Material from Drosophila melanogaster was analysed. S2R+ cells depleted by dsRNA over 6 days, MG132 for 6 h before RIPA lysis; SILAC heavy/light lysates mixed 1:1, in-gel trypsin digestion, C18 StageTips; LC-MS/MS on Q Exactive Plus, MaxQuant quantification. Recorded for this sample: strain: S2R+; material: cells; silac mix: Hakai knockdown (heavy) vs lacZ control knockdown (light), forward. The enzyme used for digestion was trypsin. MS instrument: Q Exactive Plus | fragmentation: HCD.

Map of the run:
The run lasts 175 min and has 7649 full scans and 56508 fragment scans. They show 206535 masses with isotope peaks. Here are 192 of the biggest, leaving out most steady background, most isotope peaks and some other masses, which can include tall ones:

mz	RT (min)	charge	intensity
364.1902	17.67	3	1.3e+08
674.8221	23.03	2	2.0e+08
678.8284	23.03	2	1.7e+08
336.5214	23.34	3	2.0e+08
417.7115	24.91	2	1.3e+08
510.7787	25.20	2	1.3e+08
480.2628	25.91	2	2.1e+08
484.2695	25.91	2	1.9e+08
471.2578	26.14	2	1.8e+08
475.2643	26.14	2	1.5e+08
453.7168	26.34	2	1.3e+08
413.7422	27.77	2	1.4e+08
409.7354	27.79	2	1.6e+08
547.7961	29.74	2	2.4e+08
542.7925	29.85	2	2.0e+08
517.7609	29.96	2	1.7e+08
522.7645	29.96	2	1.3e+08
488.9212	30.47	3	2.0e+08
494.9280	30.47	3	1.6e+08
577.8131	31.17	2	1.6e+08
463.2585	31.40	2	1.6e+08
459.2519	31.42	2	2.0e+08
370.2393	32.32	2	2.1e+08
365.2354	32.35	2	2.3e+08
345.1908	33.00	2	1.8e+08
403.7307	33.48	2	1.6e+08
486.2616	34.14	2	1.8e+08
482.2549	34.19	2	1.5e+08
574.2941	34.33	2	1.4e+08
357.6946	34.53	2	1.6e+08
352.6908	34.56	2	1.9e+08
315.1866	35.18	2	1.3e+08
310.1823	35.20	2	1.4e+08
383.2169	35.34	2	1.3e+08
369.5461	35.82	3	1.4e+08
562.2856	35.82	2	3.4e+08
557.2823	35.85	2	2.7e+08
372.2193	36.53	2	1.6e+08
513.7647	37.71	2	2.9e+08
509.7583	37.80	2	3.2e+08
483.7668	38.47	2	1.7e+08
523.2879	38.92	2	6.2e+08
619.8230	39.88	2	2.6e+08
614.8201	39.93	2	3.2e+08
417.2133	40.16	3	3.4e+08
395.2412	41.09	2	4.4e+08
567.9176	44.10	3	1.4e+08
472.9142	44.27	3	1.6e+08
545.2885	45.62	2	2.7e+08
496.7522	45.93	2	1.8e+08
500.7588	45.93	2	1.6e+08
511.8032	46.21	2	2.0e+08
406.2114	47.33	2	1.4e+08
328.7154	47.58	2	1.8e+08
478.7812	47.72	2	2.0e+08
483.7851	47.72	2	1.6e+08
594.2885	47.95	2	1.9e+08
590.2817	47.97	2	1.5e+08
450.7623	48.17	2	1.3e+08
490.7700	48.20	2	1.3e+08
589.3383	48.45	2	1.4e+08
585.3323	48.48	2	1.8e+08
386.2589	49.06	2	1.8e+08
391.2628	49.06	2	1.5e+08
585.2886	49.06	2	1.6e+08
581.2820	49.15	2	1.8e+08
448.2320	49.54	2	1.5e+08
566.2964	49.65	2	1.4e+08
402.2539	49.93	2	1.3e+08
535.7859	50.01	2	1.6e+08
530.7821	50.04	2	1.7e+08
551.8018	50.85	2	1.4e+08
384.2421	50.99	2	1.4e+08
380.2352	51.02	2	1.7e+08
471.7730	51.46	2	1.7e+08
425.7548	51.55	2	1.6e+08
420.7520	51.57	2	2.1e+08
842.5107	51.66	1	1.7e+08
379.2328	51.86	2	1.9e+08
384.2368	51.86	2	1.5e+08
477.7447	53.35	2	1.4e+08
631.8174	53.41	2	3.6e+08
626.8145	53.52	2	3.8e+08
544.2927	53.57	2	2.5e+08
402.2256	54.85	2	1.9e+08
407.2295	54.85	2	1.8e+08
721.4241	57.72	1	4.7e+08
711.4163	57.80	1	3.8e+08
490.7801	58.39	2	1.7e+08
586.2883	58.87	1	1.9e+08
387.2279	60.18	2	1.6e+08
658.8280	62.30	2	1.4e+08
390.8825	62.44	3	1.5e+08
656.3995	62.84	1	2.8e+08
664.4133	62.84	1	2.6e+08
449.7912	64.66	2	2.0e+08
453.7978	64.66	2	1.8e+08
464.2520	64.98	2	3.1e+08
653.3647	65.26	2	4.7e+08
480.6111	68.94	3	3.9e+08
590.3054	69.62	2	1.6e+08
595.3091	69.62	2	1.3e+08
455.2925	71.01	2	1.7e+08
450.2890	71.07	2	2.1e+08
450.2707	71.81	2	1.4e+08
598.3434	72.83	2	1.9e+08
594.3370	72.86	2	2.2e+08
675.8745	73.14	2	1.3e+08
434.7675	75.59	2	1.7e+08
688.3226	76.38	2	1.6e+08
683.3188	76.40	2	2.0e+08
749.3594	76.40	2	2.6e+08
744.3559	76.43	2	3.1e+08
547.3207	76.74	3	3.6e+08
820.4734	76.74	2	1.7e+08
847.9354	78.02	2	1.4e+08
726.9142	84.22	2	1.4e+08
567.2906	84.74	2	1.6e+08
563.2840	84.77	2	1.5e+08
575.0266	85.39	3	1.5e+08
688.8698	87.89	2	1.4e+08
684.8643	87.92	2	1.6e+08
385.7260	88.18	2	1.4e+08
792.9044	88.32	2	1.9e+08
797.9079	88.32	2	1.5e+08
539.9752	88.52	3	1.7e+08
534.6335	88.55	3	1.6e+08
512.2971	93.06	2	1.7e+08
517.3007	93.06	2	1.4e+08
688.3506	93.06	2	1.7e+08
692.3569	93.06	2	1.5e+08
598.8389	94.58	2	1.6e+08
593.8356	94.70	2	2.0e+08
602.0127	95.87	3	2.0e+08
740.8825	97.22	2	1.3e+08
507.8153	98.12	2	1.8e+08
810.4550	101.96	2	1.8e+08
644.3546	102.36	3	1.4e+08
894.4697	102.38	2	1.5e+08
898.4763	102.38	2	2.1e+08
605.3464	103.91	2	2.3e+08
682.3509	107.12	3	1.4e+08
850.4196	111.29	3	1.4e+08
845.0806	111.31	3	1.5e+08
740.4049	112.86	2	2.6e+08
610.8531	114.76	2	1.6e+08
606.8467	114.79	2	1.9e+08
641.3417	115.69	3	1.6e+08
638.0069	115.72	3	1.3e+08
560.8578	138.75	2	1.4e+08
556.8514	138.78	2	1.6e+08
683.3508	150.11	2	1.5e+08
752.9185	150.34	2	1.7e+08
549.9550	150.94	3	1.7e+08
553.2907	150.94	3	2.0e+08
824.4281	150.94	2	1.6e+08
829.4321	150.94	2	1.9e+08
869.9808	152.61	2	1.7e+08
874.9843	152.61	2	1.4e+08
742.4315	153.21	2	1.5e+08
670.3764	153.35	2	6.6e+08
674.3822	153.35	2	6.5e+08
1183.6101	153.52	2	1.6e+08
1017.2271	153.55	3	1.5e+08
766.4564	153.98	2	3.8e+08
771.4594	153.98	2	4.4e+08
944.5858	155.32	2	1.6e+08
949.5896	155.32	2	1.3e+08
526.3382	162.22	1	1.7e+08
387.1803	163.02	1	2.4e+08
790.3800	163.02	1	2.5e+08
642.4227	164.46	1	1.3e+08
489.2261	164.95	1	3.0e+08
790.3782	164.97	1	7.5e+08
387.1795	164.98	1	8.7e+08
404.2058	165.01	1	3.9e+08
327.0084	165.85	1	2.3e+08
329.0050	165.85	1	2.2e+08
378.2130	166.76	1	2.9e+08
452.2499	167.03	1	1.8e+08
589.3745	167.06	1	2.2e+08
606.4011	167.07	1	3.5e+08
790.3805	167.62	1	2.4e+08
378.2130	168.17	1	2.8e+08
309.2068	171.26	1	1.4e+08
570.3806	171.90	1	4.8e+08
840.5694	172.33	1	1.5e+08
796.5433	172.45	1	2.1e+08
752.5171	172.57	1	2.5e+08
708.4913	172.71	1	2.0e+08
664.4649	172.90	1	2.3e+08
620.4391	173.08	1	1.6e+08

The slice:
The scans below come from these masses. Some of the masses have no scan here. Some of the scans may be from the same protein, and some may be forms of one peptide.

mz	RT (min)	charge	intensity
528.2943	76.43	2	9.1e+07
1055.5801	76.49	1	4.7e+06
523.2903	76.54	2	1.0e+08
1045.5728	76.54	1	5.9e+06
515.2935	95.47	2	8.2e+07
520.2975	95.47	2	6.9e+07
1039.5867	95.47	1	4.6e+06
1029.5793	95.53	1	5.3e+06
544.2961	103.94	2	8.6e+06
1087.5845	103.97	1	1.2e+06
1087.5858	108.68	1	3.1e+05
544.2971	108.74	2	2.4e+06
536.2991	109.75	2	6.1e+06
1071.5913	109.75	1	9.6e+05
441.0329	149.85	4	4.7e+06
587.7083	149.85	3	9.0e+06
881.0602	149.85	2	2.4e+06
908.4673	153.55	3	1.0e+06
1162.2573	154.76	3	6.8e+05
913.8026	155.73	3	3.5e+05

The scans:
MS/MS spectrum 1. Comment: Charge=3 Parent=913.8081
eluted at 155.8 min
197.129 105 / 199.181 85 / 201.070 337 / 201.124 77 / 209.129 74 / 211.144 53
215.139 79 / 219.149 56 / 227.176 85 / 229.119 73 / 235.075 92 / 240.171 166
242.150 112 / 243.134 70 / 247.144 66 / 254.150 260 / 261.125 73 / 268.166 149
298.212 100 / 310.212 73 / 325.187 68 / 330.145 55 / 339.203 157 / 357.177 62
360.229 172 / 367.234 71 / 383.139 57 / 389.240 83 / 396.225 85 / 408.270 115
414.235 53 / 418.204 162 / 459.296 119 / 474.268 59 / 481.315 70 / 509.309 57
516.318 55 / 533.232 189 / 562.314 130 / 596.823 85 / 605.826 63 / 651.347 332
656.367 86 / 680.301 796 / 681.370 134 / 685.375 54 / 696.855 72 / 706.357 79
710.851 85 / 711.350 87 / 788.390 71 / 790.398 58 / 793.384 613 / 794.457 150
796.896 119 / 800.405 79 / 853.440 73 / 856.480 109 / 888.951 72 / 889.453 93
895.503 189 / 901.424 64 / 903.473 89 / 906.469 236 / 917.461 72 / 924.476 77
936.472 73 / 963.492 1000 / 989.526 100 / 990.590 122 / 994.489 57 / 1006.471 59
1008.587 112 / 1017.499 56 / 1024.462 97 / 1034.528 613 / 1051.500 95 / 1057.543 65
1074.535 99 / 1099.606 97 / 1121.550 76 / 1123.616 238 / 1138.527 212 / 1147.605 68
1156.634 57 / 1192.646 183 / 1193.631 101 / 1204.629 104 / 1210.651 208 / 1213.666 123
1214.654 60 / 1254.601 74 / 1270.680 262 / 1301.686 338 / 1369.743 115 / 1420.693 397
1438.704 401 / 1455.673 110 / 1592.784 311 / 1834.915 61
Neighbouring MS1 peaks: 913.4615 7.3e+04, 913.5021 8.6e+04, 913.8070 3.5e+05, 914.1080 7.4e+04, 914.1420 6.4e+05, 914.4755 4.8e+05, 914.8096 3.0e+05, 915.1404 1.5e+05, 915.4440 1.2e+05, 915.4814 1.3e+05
Peak labels: 418.204 y3 +NER, 533.232 y4 +D, 680.301 y5 +F, 793.384 y6 +L, 906.469 y7 +L, 963.492 y8 +G, 1034.528 y9 +A, 1147.605 y10 +L, 1204.629 y11 +G, 1301.686 y12 +P, 651.347 y12++, 197.129 b2 +[Delta:H(2)C(2)]-IG, 310.212 b3 +L, 681.370 b6 +FSH, 794.457 b7 +I, 895.503 b8 +T, 1008.587 b9 +L, 1123.616 b10 +D, 562.314 b10++, 1210.651 b11 +S, 605.826 b11++, 1438.704 b12 +C[Nethylmaleimide], 1592.784 b14 +PG, 796.896 b14++, 853.440 b15++ +L, 888.951 b16++ +A, 917.461 b17++ +G, 1017.499 y9-NH3, 1192.646 b11-H2O, 596.823 b11-H2O++, 1420.693 b12-H2O, 710.851 b12-H2O++, 199.181 LL-CO internal, 201.124 LD-CO internal, 215.139 IT internal, 227.176 LL internal, 229.119 LD internal, 242.150 GLA internal, 268.166 PGL internal, 339.203 PGLA internal, 383.139 C[Nethylmaleimide]PG internal, 396.225 PGLAG internal, 509.309 PGLAGL internal, 711.350 b12-H2O++ isotope, 889.453 b16++ isotope
Proposed peptide: [Delta:H(2)C(2)]-IGLFSHITLDSC[Nethylmaleimide]PGLAGLLFDNER
Certainty: 35%
Other possibilities: n/a

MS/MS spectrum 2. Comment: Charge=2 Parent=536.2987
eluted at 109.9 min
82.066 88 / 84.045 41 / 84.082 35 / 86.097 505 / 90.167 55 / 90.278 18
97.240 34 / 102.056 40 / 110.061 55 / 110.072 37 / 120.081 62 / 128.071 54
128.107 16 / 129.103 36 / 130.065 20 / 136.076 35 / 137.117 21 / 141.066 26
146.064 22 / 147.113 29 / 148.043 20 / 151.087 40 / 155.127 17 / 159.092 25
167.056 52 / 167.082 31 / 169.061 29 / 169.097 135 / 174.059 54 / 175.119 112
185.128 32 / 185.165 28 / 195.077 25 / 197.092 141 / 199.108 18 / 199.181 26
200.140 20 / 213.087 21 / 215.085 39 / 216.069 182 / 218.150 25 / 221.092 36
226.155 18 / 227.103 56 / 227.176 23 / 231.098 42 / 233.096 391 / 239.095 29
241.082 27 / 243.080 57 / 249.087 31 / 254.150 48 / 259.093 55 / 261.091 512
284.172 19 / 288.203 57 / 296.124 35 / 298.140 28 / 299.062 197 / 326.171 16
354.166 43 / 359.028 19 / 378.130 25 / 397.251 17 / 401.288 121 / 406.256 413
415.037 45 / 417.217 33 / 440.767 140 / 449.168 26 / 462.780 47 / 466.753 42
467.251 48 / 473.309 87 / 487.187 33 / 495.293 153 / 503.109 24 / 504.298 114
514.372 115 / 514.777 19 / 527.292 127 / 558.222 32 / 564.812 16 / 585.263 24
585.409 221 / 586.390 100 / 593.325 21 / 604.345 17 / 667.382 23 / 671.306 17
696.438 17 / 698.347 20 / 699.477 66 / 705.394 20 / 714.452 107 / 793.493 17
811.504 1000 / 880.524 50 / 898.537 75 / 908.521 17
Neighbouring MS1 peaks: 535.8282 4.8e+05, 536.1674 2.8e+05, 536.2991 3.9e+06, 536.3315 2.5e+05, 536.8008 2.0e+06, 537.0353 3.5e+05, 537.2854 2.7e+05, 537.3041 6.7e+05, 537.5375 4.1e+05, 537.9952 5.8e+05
Peak labels: 175.119 y1 +R, 288.203 y2 +L, 401.288 y3 +L, 514.372 y4 +I, 585.409 y5 +A, 714.452 y6 +E, 811.504 y7 +P, 406.256 y7++, 898.537 y8 +S, 174.059 b1 +[Delta:H(2)C(2)]-M[Oxidation], 261.091 b2 +S, 487.187 b4 +PE, 558.222 b5 +A, 671.306 b6 +I, 696.438 y6-H2O, 793.493 y7-H2O, 397.251 y7-H2O++, 880.524 y8-H2O, 440.767 y8-H2O++, 197.092 b2-CH4SO, 243.080 b2-H2O, 146.064 a1, 233.096 a2, 504.298 parent-CH4SO++, 527.292 parent-H2O++, 185.128 AI internal, 199.108 PE-CO internal, 199.181 IL-CO internal, 227.103 PE internal, 227.176 IL internal, 298.140 PEA internal, 84.045 imm. E-H2O, 86.097 imm. L/I, 102.056 imm. E
Proposed peptide: [Delta:H(2)C(2)]-M[Oxidation]SPEAILLR
Certainty: 90%
Other possibilities: n/a

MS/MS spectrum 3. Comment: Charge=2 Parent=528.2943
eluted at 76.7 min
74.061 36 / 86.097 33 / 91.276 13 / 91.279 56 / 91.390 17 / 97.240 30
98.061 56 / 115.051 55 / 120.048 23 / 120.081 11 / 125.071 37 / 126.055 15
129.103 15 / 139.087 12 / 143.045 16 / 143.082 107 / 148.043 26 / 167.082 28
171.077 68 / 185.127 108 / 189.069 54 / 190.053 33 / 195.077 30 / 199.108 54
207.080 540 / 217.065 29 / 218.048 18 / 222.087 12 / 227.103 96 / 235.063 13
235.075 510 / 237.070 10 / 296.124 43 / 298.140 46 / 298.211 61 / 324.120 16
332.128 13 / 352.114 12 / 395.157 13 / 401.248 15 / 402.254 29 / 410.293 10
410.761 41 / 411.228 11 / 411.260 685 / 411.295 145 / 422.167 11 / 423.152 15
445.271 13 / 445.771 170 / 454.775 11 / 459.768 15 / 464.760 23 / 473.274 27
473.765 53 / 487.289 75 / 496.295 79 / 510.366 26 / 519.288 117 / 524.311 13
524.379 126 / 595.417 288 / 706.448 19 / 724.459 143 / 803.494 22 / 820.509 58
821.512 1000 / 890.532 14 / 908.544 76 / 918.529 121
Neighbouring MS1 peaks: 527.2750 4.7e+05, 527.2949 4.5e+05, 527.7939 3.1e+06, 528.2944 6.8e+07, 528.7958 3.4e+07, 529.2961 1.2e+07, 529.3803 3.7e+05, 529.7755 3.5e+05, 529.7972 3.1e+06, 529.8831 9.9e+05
Peak labels: 185.127 y1 +R[Label:13C(6)15N(4)], 298.211 y2 +L, 411.295 y3 +L, 524.379 y4 +I, 595.417 y5 +A, 724.459 y6 +E, 821.512 y7 +P, 411.260 y7++, 908.544 y8 +S, 454.775 y8++, 235.075 b2 +M[Oxidation]S, 332.128 b3 +P, 706.448 y6-H2O, 803.494 y7-H2O, 402.254 y7-H2O++, 890.532 y8-H2O, 445.771 y8-H2O++, 171.077 b2-CH4SO, 217.065 b2-H2O, 120.048 a1, 207.080 a2, 496.295 parent-CH4SO++, 519.288 parent-H2O++, 199.108 PE-CO internal, 227.103 PE internal, 298.140 PEA internal, 524.311 PEAIL internal, 86.097 imm. L/I
Proposed peptide: M[Oxidation]SPEAILLR[Label:13C(6)15N(4)]
Certainty: 99%
Other possibilities: n/a

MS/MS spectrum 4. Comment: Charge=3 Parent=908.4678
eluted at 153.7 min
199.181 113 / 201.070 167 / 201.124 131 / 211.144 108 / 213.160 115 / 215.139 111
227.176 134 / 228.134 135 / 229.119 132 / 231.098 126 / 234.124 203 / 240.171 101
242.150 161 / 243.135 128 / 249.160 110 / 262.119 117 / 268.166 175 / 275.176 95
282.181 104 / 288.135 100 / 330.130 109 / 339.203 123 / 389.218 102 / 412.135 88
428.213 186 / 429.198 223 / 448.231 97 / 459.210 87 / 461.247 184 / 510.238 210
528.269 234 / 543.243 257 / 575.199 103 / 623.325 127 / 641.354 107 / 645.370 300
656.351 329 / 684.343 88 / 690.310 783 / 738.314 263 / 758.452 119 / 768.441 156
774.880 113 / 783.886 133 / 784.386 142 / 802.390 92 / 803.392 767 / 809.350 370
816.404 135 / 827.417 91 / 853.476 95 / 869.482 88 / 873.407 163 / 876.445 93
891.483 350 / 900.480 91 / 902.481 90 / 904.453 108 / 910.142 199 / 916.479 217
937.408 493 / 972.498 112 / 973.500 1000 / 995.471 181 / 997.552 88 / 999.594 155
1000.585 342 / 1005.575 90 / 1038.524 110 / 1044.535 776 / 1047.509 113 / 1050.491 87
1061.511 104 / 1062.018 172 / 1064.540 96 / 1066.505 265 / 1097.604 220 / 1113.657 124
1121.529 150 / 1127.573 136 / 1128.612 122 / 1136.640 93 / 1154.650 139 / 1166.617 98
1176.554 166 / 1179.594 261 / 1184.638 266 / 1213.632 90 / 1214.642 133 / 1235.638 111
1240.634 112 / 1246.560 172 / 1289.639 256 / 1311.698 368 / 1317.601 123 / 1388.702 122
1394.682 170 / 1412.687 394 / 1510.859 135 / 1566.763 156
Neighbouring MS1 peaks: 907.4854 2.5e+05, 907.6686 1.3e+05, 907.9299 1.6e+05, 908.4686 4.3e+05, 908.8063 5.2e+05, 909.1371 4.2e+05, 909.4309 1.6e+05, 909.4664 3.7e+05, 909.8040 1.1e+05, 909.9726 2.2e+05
Peak labels: 428.213 y3 +NER[Label:13C(6)15N(4)], 543.243 y4 +D, 690.310 y5 +F, 803.392 y6 +L, 916.479 y7 +L, 973.500 y8 +G, 1044.535 y9 +A, 1214.642 y11 +GL, 1311.698 y12 +P, 656.351 y12++, 768.441 b7, 869.482 b8 +T, 1097.604 b10 +LD, 1184.638 b11 +S, 1412.687 b12 +C[Nethylmaleimide], 1566.763 b14 +PG, 783.886 b14++, 904.453 b17++ +LAG, 1166.617 b11-H2O, 1394.682 b12-H2O, 774.880 b14-H2O++, 242.150 GLA internal, 268.166 PGL internal, 339.203 PGLA internal, 784.386 b14++ isotope
Proposed peptide: IGLFSHITLDSC[Nethylmaleimide]PGLAGLLFDNER[Label:13C(6)15N(4)]
Certainty: 98%
Other possibilities: n/a

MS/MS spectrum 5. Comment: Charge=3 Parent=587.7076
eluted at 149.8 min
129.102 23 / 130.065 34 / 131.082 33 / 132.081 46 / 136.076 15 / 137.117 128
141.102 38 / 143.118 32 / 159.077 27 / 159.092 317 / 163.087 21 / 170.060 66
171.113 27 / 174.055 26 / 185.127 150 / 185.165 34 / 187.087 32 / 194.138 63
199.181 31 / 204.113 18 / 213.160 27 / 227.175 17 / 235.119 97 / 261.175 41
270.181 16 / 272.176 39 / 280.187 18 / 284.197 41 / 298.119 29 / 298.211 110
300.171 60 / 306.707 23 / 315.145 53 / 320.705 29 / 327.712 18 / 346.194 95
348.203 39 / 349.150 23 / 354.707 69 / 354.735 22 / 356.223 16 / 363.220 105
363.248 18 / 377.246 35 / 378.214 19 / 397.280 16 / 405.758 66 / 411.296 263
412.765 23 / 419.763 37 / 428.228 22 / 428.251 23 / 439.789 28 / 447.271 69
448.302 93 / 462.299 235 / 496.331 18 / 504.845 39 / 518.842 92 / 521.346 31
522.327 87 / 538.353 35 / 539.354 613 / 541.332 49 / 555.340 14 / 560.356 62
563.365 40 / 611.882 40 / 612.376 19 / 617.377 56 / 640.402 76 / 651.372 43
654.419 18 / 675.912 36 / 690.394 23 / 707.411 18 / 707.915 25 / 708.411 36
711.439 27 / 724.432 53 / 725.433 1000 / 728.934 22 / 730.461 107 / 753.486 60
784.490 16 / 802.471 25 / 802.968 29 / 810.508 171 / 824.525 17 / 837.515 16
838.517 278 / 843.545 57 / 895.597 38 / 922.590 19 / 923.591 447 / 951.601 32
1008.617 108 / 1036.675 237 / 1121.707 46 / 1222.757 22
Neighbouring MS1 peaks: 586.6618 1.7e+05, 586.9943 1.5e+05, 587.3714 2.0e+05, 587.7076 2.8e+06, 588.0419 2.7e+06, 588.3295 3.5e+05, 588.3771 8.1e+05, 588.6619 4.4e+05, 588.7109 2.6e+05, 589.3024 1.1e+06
Peak labels: 185.127 y1 +R[Label:13C(6)15N(4)], 298.211 y2 +I, 411.296 y3 +I, 539.354 y4 +Q, 270.181 y4++, 725.433 y5 +W, 363.220 y5++, 838.517 y6 +L, 419.763 y6++, 951.601 y7 +L, 1008.617 y8 +G, 1121.707 y9 +L, 784.490 y13++, 194.138 b2 +GK[Label:13C(6)15N(2)], 428.251 b4 +PH, 541.332 b5 +L, 640.402 b6 +V, 320.705 b6++, 753.486 b7 +L, 377.246 b7++, 810.508 b8 +G, 405.758 b8++, 923.591 b9 +L, 462.299 b9++, 1036.675 b10 +L, 518.842 b10++, 1222.757 b11 +W, 611.882 b11++, 675.912 b12++ +Q, 521.346 y4-H2O, 522.327 y4-NH3, 708.411 y5-NH3, 354.707 y5-NH3++, 895.597 a9, 143.118 LG-CO internal, 171.113 LG internal, 185.165 LV-CO internal, 199.181 LL-CO internal, 213.160 LV internal, 227.175 LL internal, 235.119 PH internal, 272.176 LW-CO internal, 284.197 LGL internal, 300.171 LW internal, 315.145 WQ internal, 348.203 PHL internal, 397.280 LGLL internal, 428.228 LWQ internal, 447.271 PHLV internal, 560.356 PHLVL internal, 617.377 PHLVLG internal, 159.092 imm. W
Proposed peptide: GK[Label:13C(6)15N(2)]PHLVLGLLWQIIR[Label:13C(6)15N(4)]
Certainty: 99%
Other possibilities: n/a

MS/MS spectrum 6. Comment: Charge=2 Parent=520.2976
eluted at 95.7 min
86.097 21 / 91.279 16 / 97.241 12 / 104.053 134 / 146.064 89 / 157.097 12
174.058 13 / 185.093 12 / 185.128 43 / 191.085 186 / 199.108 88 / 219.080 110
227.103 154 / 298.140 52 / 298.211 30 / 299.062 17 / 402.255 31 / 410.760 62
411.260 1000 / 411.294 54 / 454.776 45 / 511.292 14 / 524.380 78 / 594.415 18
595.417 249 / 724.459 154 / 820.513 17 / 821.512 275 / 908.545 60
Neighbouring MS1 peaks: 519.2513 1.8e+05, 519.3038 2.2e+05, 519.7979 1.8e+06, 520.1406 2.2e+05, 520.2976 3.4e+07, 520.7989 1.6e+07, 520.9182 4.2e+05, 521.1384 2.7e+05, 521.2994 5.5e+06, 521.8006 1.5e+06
Relative to scan 3, the neutral mass is about 15.99 Da lighter. Shared peaks include that scan's y3, y4, y5, y6, y7, y7++, y8 and y8++. Shifted by that mass: that scan's b2 to 219.080.
Peak labels: 185.128 y1 +R[Label:13C(6)15N(4)], 298.211 y2 +L, 411.294 y3 +L, 524.380 y4 +I, 595.417 y5 +A, 724.459 y6 +E, 821.512 y7 +P, 411.260 y7++, 908.545 y8 +S, 454.776 y8++, 219.080 b2 +MS, 402.255 y7-H2O++, 191.085 a2, 511.292 parent-H2O++, 157.097 SP-CO internal, 185.093 SP internal, 199.108 PE-CO internal, 227.103 PE internal, 298.140 PEA internal, 86.097 imm. L/I, 104.053 imm. M
Proposed peptide: MSPEAILLR[Label:13C(6)15N(4)]
Certainty: 99%
Other possibilities: n/a

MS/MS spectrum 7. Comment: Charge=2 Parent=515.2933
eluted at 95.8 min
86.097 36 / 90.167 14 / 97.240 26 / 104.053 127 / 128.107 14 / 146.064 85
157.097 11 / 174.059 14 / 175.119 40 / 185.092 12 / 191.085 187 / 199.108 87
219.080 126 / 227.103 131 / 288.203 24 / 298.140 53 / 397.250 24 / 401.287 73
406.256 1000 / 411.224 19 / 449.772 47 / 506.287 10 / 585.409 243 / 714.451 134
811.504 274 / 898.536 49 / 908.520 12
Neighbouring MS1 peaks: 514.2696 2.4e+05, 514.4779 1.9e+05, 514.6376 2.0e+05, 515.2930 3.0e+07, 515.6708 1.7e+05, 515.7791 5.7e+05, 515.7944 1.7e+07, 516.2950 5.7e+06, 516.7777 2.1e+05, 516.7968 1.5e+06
Against scan 6, this peptide measures about 10.01 Da lighter. Recurring here: that scan's b2. Moved by the same mass: scan 6's y1 to 175.119, y2 to 288.203, y3 to 401.287, y5 to 585.409, y6 to 714.451.
Peak labels: 175.119 y1 +R, 288.203 y2 +L, 401.287 y3 +L, 585.409 y5 +AI, 714.451 y6 +E, 811.504 y7 +P, 406.256 y7++, 898.536 y8 +S, 449.772 y8++, 219.080 b2 +MS, 397.250 y7-H2O++, 191.085 a2, 506.287 parent-H2O++, 157.097 SP-CO internal, 185.092 SP internal, 199.108 PE-CO internal, 227.103 PE internal, 298.140 PEA internal, 411.224 PEAI internal, 86.097 imm. L/I, 104.053 imm. M
Proposed peptide: MSPEAILLR
Certainty: 99%
Other possibilities: n/a

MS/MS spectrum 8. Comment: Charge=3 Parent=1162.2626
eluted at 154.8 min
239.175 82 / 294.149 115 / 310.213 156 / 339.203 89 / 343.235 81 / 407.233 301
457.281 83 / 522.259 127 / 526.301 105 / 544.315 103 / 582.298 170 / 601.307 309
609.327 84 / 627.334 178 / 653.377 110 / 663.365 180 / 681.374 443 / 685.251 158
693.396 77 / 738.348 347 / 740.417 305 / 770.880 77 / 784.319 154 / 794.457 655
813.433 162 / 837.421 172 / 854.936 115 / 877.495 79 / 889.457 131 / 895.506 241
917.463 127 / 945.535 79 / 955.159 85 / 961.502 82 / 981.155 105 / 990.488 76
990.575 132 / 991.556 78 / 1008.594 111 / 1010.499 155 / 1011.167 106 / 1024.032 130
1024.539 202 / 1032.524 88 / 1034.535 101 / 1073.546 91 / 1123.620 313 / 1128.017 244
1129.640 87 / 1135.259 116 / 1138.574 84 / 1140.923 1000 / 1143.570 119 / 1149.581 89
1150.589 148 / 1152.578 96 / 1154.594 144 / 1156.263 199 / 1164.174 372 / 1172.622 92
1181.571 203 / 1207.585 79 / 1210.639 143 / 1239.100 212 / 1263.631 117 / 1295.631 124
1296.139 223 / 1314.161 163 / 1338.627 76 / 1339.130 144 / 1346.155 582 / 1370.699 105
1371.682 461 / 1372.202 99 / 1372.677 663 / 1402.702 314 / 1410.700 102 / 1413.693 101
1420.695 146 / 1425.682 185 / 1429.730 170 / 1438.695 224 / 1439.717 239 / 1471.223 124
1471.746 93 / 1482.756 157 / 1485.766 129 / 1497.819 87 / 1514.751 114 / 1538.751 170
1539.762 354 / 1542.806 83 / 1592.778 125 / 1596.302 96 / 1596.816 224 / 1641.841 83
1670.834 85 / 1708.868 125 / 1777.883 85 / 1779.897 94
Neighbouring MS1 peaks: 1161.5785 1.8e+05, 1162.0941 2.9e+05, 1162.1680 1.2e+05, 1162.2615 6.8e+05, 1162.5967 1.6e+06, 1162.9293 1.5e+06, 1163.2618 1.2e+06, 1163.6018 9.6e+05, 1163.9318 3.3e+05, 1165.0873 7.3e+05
Peak labels: 294.149 y2 +M[Oxidation]K, 407.233 y3 +L, 522.259 y4 +D, 582.298 y9++, 1425.682 y11 +FD, 1538.751 y12 +L, 1708.868 y14 +GL, 854.936 y14++, 1779.897 y15 +A, 1024.032 y18++ +PGL, 1181.571 y20++ +SC[Nethylmaleimide], 1239.100 y21++ +D, 1295.631 y22++ +L, 1346.155 y23++ +T, 1402.702 y24++ +I, 1471.223 y25++ +H, 1514.751 y26++ +S, 310.213 b3 +[Delta:H(2)C(2)]-IGL, 457.281 b4 +F, 544.315 b5 +S, 681.374 b6 +H, 794.457 b7 +I, 895.506 b8 +T, 1008.594 b9 +L, 1123.620 b10 +D, 1210.639 b11 +S, 1438.695 b12 +C[Nethylmaleimide], 1592.778 b14 +PG, 917.463 b17++ +LAG, 1539.762 b27++, 1596.302 b28++ +L, 343.235 y3-CH4SO, 1149.581 y20-CH4SO++, 1263.631 y22-CH4SO++, 1314.161 y23-CH4SO++, 1370.699 y24-CH4SO++, 526.301 b5-H2O, 663.365 b6-H2O, 877.495 b8-H2O, 990.575 b9-H2O, 1420.695 b12-H2O, 1152.578 b21-H2O++, 653.377 a6, 1140.923 parent-CH4SO+++, 1156.263 parent-H2O+++, 339.203 PGLA internal, 1024.539 y18++ isotope, 1296.139 y22++ isotope, 1596.816 b28++ isotope
Proposed peptide: [Delta:H(2)C(2)]-IGLFSHITLDSC[Nethylmaleimide]PGLAGLLFDNERLEDLM[Oxidation]K
Certainty: 80%
Other possibilities: n/a

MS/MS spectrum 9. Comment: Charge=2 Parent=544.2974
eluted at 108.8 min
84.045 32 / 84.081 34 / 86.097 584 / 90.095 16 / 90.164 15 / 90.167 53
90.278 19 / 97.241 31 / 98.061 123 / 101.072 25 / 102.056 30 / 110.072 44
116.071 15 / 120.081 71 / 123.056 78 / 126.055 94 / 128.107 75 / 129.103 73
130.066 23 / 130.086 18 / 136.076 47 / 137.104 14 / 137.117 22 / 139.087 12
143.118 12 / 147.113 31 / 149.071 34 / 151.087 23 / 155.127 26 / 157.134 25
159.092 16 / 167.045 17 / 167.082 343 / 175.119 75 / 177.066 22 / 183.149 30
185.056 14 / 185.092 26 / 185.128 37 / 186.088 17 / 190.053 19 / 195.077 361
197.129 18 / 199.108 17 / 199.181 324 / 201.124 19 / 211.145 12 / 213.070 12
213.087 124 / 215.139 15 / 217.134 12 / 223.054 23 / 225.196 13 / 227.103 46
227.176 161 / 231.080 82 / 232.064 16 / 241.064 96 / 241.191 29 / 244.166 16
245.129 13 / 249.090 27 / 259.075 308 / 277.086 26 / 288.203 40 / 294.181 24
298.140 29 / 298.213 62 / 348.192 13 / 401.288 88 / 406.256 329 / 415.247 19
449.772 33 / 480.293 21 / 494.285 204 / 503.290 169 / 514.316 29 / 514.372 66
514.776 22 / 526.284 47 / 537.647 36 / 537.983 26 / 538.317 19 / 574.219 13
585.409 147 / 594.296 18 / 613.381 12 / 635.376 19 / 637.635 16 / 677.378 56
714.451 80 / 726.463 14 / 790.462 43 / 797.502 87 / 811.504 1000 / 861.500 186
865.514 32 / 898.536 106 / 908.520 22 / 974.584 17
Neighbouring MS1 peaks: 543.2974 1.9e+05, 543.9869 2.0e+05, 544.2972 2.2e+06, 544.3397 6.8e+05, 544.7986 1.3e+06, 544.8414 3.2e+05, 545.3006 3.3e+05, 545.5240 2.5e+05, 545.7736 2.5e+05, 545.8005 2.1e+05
Relative to scan 2, this peptide measures about 16.00 Da heavier. Shared peaks include that scan's y2, y3, y4, y5, y6, y7, y7++ and y8. Shifted by that mass: that scan's b1 to 190.053, b2 to 277.086, b5 to 574.219.
Peak labels: 175.119 y1 +R, 288.203 y2 +L, 401.288 y3 +L, 514.372 y4 +I, 585.409 y5 +A, 714.451 y6 +E, 811.504 y7 +P, 406.256 y7++, 898.536 y8 +S, 449.772 y8++, 190.053 b1 +[Acetyl]-M[Oxidation], 277.086 b2 +S, 574.219 b5 +PEA, 213.087 b2-CH4SO, 259.075 b2-H2O, 249.090 a2, 157.134 AI-CO internal, 167.082 SP-H2O internal, 185.092 SP internal, 185.128 AI internal, 199.108 PE-CO internal, 199.181 IL-CO internal, 227.103 PE internal, 227.176 IL internal, 298.140 PEA internal, 298.213 AIL internal, 84.045 imm. E-H2O, 86.097 imm. L/I, 102.056 imm. E
Proposed peptide: [Acetyl]-M[Oxidation]SPEAILLR
Certainty: 90%
Other possibilities: n/a

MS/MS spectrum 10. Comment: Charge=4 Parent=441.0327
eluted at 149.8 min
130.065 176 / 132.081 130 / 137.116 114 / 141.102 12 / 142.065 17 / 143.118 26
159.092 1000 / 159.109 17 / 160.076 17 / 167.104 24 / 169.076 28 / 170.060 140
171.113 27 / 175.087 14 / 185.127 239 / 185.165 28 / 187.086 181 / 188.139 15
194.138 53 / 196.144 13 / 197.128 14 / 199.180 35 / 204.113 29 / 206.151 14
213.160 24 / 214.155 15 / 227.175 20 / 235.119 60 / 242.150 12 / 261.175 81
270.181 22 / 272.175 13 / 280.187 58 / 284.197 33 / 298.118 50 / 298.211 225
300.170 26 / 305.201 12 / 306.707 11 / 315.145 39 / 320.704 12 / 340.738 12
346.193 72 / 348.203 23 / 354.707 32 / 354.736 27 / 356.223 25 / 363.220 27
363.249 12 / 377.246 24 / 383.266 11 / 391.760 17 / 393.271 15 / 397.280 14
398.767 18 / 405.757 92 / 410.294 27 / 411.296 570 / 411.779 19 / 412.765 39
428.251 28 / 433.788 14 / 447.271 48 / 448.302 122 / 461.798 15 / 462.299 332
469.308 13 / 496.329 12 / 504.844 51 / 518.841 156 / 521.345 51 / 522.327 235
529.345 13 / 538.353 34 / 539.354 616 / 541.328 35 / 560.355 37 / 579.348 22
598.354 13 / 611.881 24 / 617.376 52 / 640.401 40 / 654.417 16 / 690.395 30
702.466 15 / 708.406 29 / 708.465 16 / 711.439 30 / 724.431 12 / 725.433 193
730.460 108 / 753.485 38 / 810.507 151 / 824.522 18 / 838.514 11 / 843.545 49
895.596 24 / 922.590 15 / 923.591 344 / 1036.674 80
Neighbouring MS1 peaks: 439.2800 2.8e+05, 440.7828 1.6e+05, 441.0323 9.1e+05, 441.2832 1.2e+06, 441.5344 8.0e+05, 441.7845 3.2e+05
Same neutral mass as scan 5, at another charge and at about the same time. Recurring here: scan 5's y1, y2, y3, y4, y4++, y5, y5++ and y6.
Peak labels: 185.127 y1 +R[Label:13C(6)15N(4)], 298.211 y2 +I, 411.296 y3 +I, 206.151 y3++, 539.354 y4 +Q, 270.181 y4++, 725.433 y5 +W, 363.220 y5++, 838.514 y6 +L, 194.138 b2 +GK[Label:13C(6)15N(2)], 428.251 b4 +PH, 541.328 b5 +L, 640.401 b6 +V, 320.704 b6++, 753.485 b7 +L, 377.246 b7++, 810.507 b8 +G, 405.757 b8++, 923.591 b9 +L, 462.299 b9++, 1036.674 b10 +L, 518.841 b10++, 611.881 b11++ +W, 521.345 y4-H2O, 522.327 y4-NH3, 708.406 y5-NH3, 354.707 y5-NH3++, 895.596 a9, 143.118 LG-CO internal, 171.113 LG internal, 185.165 LV-CO internal, 199.180 LL-CO internal, 213.160 LV internal, 214.155 QI-CO internal, 227.175 LL internal, 235.119 PH internal, 242.150 QI internal, 272.175 LW-CO internal, 284.197 LGL internal, 300.170 LW internal, 315.145 WQ internal, 348.203 PHL internal, 383.266 LVLG internal, 397.280 LGLL internal, 447.271 PHLV internal, 560.355 PHLVL internal, 617.376 PHLVLG internal, 159.092 imm. W
Proposed peptide: GK[Label:13C(6)15N(2)]PHLVLGLLWQIIR[Label:13C(6)15N(4)]
Certainty: 99%
Other possibilities: n/a

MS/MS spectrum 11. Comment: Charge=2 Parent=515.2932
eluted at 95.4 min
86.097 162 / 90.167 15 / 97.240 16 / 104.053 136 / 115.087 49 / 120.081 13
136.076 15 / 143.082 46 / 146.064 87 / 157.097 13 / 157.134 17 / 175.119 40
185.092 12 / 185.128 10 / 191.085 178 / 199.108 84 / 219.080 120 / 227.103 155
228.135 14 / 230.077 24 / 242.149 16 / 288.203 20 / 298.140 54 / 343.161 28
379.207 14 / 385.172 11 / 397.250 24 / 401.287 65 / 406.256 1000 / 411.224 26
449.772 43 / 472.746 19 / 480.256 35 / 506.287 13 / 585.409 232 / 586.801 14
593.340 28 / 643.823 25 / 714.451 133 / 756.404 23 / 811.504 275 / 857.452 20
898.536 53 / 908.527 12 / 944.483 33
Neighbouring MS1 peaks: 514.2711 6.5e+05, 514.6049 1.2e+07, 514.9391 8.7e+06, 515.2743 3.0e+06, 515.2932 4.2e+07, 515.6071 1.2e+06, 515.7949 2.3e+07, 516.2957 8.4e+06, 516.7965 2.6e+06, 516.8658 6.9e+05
Same precursor as scan 7 and at about the same time. Recurring here: scan 7's y2, y3, y5, y6, y7, y7++, y8 and y8++.
Peak labels: 175.119 y1 +R, 288.203 y2 +L, 401.287 y3 +L, 585.409 y5 +AI, 714.451 y6 +E, 811.504 y7 +P, 406.256 y7++, 898.536 y8 +S, 449.772 y8++, 219.080 b2 +MS, 397.250 y7-H2O++, 191.085 a2, 506.287 parent-H2O++, 157.097 SP-CO internal, 157.134 AI-CO internal, 185.092 SP internal, 185.128 AI internal, 199.108 PE-CO internal, 227.103 PE internal, 298.140 PEA internal, 385.172 SPEA internal, 411.224 PEAI internal, 86.097 imm. L/I, 104.053 imm. M
Proposed peptide: MSPEAILLR
Certainty: 99%
Other possibilities: n/a

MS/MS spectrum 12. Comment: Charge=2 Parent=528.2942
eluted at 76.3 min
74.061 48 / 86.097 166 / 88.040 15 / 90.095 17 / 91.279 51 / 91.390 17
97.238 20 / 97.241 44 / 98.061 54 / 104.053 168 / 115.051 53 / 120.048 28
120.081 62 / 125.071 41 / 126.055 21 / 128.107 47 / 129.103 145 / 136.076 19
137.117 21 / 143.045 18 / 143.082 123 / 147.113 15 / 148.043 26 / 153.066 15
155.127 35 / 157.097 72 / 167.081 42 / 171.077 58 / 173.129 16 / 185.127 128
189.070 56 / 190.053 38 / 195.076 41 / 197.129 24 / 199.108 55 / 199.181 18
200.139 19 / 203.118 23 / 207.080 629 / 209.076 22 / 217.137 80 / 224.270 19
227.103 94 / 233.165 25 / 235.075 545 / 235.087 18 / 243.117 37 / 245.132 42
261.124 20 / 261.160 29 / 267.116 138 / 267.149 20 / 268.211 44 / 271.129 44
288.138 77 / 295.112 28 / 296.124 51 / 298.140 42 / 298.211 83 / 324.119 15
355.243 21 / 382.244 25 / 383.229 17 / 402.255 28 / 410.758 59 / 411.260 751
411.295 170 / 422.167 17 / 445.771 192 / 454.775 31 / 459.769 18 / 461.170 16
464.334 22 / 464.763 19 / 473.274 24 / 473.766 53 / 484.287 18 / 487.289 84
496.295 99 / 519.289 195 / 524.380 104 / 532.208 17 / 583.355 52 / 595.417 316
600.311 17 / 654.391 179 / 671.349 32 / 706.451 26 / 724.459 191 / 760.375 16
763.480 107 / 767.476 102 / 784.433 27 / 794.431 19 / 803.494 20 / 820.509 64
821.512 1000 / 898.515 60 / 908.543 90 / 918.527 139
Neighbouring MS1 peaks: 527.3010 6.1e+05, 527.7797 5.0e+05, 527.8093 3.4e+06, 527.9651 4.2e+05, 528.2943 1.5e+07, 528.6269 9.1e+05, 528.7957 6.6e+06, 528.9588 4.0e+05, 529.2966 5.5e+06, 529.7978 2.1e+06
Same precursor as scan 3 and at about the same time. The peaks in common include scan 3's y3, y4, y5, y6, y7, y7++, y8 and y8++.
Peak labels: 185.127 y1 +R[Label:13C(6)15N(4)], 298.211 y2 +L, 411.295 y3 +L, 524.380 y4 +I, 595.417 y5 +A, 724.459 y6 +E, 821.512 y7 +P, 411.260 y7++, 908.543 y8 +S, 454.775 y8++, 235.075 b2 +M[Oxidation]S, 461.170 b4 +PE, 532.208 b5 +A, 706.451 y6-H2O, 803.494 y7-H2O, 402.255 y7-H2O++, 445.771 y8-H2O++, 171.077 b2-CH4SO, 120.048 a1, 207.080 a2, 496.295 parent-CH4SO++, 519.289 parent-H2O++, 199.108 PE-CO internal, 227.103 PE internal, 298.140 PEA internal, 86.097 imm. L/I, 104.053 imm. M
Proposed peptide: M[Oxidation]SPEAILLR[Label:13C(6)15N(4)]
Certainty: 99%
Other possibilities: n/a

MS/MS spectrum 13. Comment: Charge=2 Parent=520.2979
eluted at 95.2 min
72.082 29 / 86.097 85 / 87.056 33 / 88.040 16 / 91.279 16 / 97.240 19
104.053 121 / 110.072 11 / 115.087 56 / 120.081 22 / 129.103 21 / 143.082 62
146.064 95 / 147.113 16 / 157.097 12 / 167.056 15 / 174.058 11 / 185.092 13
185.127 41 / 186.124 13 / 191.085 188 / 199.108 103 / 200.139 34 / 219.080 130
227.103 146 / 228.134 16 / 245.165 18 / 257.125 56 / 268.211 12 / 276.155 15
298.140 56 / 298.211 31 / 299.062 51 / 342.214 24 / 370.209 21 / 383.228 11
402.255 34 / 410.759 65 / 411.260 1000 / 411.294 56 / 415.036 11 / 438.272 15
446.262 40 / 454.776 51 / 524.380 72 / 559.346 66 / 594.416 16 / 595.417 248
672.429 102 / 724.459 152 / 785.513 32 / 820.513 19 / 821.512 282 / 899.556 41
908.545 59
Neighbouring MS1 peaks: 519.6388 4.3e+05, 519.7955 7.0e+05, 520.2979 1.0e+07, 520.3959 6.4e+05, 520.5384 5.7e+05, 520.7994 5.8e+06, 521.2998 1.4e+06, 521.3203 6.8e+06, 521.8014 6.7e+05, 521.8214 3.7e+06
The same precursor as scan 6 and at about the same time. Shared peaks include that scan's y3, y4, y5, y6, y7, y7++, y8 and y8++.
Peak labels: 185.127 y1 +R[Label:13C(6)15N(4)], 298.211 y2 +L, 411.294 y3 +L, 524.380 y4 +I, 595.417 y5 +A, 724.459 y6 +E, 821.512 y7 +P, 411.260 y7++, 908.545 y8 +S, 454.776 y8++, 219.080 b2 +MS, 402.255 y7-H2O++, 446.262 y8-NH3++, 191.085 a2, 157.097 SP-CO internal, 185.092 SP internal, 199.108 PE-CO internal, 227.103 PE internal, 298.140 PEA internal, 86.097 imm. L/I, 104.053 imm. M
Proposed peptide: MSPEAILLR[Label:13C(6)15N(4)]
Certainty: 99%
Other possibilities: n/a

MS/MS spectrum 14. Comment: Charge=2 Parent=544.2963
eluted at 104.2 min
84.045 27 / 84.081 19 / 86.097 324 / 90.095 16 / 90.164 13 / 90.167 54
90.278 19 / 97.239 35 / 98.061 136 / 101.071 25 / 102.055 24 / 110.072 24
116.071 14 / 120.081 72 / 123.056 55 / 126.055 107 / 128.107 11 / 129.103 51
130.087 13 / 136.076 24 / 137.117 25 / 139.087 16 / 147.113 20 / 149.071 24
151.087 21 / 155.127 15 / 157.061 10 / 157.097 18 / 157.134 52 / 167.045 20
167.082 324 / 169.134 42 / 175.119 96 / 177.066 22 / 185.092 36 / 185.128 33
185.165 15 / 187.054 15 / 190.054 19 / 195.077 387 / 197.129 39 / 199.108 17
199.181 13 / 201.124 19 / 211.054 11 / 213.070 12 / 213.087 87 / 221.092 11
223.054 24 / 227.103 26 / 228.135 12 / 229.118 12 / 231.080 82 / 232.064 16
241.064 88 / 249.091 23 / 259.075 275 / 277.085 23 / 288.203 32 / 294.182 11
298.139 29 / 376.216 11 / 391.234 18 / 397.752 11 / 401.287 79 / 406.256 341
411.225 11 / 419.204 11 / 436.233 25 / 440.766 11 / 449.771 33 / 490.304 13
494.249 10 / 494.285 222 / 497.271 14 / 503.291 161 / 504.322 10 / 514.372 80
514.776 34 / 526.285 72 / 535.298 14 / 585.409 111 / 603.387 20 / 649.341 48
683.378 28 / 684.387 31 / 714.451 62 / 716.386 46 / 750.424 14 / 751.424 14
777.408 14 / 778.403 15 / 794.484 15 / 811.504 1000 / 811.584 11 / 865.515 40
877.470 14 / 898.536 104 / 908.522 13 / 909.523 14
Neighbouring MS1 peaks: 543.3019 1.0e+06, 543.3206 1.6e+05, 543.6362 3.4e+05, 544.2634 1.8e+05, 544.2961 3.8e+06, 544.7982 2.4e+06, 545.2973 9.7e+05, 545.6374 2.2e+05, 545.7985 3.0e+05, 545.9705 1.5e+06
The same precursor as scan 9, but 5 min earlier. The peaks in common include that scan's y3, y4, y5, y6, y7, y7++, y8 and y8++.
Peak labels: 175.119 y1 +R, 288.203 y2 +L, 401.287 y3 +L, 514.372 y4 +I, 585.409 y5 +A, 714.451 y6 +E, 811.504 y7 +P, 406.256 y7++, 898.536 y8 +S, 449.771 y8++, 190.054 b1 +[Acetyl]-M[Oxidation], 277.085 b2 +S, 794.484 y7-NH3, 440.766 y8-H2O++, 213.087 b2-CH4SO, 259.075 b2-H2O, 249.091 a2, 157.097 SP-CO internal, 157.134 AI-CO internal, 167.082 SP-H2O internal, 185.092 SP internal, 185.128 AI internal, 199.108 PE-CO internal, 227.103 PE internal, 298.139 PEA internal, 411.225 PEAI internal, 84.045 imm. E-H2O, 86.097 imm. L/I, 102.055 imm. E
Proposed peptide: [Acetyl]-M[Oxidation]SPEAILLR
Certainty: 90%
Other possibilities: n/a

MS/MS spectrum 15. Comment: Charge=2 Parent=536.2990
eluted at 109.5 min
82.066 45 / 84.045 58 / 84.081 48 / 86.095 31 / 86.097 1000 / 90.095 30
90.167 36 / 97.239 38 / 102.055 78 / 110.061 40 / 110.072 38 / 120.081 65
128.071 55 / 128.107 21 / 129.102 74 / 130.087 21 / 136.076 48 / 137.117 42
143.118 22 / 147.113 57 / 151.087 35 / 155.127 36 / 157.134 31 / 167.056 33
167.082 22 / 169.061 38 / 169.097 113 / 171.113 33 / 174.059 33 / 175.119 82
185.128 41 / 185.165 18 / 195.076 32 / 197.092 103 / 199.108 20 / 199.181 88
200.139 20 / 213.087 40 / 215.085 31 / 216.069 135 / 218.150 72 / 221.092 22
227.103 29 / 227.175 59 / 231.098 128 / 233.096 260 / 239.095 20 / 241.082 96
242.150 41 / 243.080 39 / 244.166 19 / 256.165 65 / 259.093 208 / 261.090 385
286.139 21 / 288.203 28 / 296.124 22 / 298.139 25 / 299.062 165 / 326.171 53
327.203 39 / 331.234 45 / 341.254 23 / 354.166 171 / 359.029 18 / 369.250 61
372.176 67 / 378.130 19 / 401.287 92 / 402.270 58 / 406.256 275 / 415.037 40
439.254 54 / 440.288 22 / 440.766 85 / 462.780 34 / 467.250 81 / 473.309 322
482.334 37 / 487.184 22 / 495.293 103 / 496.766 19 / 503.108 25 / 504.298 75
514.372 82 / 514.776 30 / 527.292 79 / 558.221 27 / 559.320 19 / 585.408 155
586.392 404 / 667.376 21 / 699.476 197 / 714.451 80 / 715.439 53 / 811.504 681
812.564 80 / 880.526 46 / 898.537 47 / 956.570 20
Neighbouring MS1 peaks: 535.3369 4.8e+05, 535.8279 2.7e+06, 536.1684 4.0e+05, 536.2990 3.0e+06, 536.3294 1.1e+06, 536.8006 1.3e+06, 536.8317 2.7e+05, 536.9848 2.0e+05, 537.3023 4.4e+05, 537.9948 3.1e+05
Against scan 14, this peptide measures about 15.99 Da lighter. Recurring here: that scan's y2, y3, y4, y5, y6, y7, y7++ and y8. Moved by the same mass: that scan's b1 to 174.059, b2 to 261.090.
Peak labels: 175.119 y1 +R, 288.203 y2 +L, 401.287 y3 +L, 514.372 y4 +I, 585.408 y5 +A, 714.451 y6 +E, 811.504 y7 +P, 406.256 y7++, 898.537 y8 +S, 174.059 b1 +[Acetyl]-M, 261.090 b2 +S, 487.184 b4 +PE, 558.221 b5 +A, 880.526 y8-H2O, 440.766 y8-H2O++, 243.080 b2-H2O, 233.096 a2, 527.292 parent-H2O++, 157.134 AI-CO internal, 185.128 AI internal, 199.108 PE-CO internal, 199.181 IL-CO internal, 227.103 PE internal, 227.175 IL internal, 298.139 PEA internal, 84.045 imm. E-H2O, 86.097 imm. L/I, 102.055 imm. E
Proposed peptide: [Acetyl]-MSPEAILLR
Certainty: 75%
Other possibilities: n/a

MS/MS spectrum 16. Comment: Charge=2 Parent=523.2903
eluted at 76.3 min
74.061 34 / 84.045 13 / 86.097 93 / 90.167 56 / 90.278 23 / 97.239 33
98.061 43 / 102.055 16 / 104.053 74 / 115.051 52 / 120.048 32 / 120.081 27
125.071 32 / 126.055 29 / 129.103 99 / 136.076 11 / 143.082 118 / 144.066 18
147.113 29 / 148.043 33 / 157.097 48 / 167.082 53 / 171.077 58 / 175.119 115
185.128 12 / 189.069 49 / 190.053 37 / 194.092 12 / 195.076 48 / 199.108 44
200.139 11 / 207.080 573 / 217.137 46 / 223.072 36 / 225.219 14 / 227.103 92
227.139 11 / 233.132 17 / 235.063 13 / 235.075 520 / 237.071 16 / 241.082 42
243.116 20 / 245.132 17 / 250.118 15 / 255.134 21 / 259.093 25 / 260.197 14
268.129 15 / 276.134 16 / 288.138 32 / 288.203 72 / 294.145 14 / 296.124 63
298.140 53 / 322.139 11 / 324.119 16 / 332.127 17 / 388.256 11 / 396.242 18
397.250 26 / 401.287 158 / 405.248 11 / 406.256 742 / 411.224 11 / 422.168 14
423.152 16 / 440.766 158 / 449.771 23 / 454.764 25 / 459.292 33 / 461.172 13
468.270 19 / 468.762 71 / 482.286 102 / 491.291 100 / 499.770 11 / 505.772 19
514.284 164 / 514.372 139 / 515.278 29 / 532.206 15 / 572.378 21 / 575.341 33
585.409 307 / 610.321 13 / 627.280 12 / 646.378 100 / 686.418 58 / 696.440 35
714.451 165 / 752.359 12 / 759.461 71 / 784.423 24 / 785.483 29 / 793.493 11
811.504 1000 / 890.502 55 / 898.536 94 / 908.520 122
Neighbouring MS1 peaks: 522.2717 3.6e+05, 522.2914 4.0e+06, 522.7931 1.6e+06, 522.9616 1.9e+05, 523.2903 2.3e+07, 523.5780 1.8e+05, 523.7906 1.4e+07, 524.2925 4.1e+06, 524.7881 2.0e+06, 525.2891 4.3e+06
Against scan 12, this peptide measures about 10.01 Da lighter. Shared peaks include scan 12's b2, b4 and b5. Shifted by that mass: that scan's y1 to 175.119, y2 to 288.203, y3 to 401.287, y4 to 514.372, y5 to 585.409.
Peak labels: 175.119 y1 +R, 288.203 y2 +L, 401.287 y3 +L, 514.372 y4 +I, 585.409 y5 +A, 714.451 y6 +E, 811.504 y7 +P, 406.256 y7++, 898.536 y8 +S, 449.771 y8++, 235.075 b2 +M[Oxidation]S, 332.127 b3 +P, 461.172 b4 +E, 532.206 b5 +A, 696.440 y6-H2O, 793.493 y7-H2O, 397.250 y7-H2O++, 440.766 y8-H2O++, 171.077 b2-CH4SO, 268.129 b3-CH4SO, 627.280 b6-H2O, 120.048 a1, 207.080 a2, 491.291 parent-CH4SO++, 514.284 parent-H2O++, 185.128 AI internal, 199.108 PE-CO internal, 227.103 PE internal, 298.140 PEA internal, 411.224 PEAI internal, 84.045 imm. E-H2O, 86.097 imm. L/I, 102.055 imm. E, 104.053 imm. M
Proposed peptide: M[Oxidation]SPEAILLR
Certainty: 99%
Other possibilities: n/a
Likely also present: GVMLAVETVK, 2+, precursor 523.80. Ions: 147.113 y1, 157.097 b2, 288.138 b3, 575.341 y5, 646.378 y6, 759.461 y7, 890.502 y8

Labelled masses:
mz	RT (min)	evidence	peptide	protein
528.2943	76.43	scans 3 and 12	M[Oxidation]SPEAILLR[Label:13C(6)15N(4)]	Fim
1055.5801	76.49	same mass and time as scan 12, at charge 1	M[Oxidation]SPEAILLR[Label:13C(6)15N(4)]	Fim
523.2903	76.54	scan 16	M[Oxidation]SPEAILLR	Fim
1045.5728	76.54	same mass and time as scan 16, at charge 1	M[Oxidation]SPEAILLR	Fim
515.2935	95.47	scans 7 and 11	MSPEAILLR	Fim
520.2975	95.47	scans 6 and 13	MSPEAILLR[Label:13C(6)15N(4)]	Fim
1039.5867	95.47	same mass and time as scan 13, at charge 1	MSPEAILLR[Label:13C(6)15N(4)]	Fim
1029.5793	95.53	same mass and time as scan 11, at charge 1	MSPEAILLR	Fim
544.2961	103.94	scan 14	[Acetyl]-M[Oxidation]SPEAILLR	Fim
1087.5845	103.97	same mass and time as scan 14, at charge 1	[Acetyl]-M[Oxidation]SPEAILLR	Fim
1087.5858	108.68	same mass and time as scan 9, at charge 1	[Acetyl]-M[Oxidation]SPEAILLR	Fim
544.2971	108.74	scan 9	[Acetyl]-M[Oxidation]SPEAILLR	Fim
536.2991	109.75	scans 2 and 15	[Delta:H(2)C(2)]-M[Oxidation]SPEAILLR	Fim
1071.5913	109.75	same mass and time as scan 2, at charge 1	[Delta:H(2)C(2)]-M[Oxidation]SPEAILLR	Fim
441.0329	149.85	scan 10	GK[Label:13C(6)15N(2)]PHLVLGLLWQIIR[Label:13C(6)15N(4)]	Fim
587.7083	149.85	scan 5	GK[Label:13C(6)15N(2)]PHLVLGLLWQIIR[Label:13C(6)15N(4)]	Fim
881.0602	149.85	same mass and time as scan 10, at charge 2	GK[Label:13C(6)15N(2)]PHLVLGLLWQIIR[Label:13C(6)15N(4)]	Fim
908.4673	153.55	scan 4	IGLFSHITLDSC[Nethylmaleimide]PGLAGLLFDNER[Label:13C(6)15N(4)]	Fim
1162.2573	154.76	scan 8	[Delta:H(2)C(2)]-IGLFSHITLDSC[Nethylmaleimide]PGLAGLLFDNERLEDLM[Oxidation]K (uncertain)	Fim, if the peptide is right
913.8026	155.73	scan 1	[Delta:H(2)C(2)]-IGLFSHITLDSC[Nethylmaleimide]PGLAGLLFDNER (only a guess)	Fim, if the peptide is right

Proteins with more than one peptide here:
- Scans 2, 3, 4, 5, 6, 7, 9, 10, 11, 12, 13, 14 and 16: 3 peptides of Fimbrin (Fim, O61604). These scans cover residues 224-262 and 269-277 of its 640 residues. Scans 1, 8 and 15 may belong here too.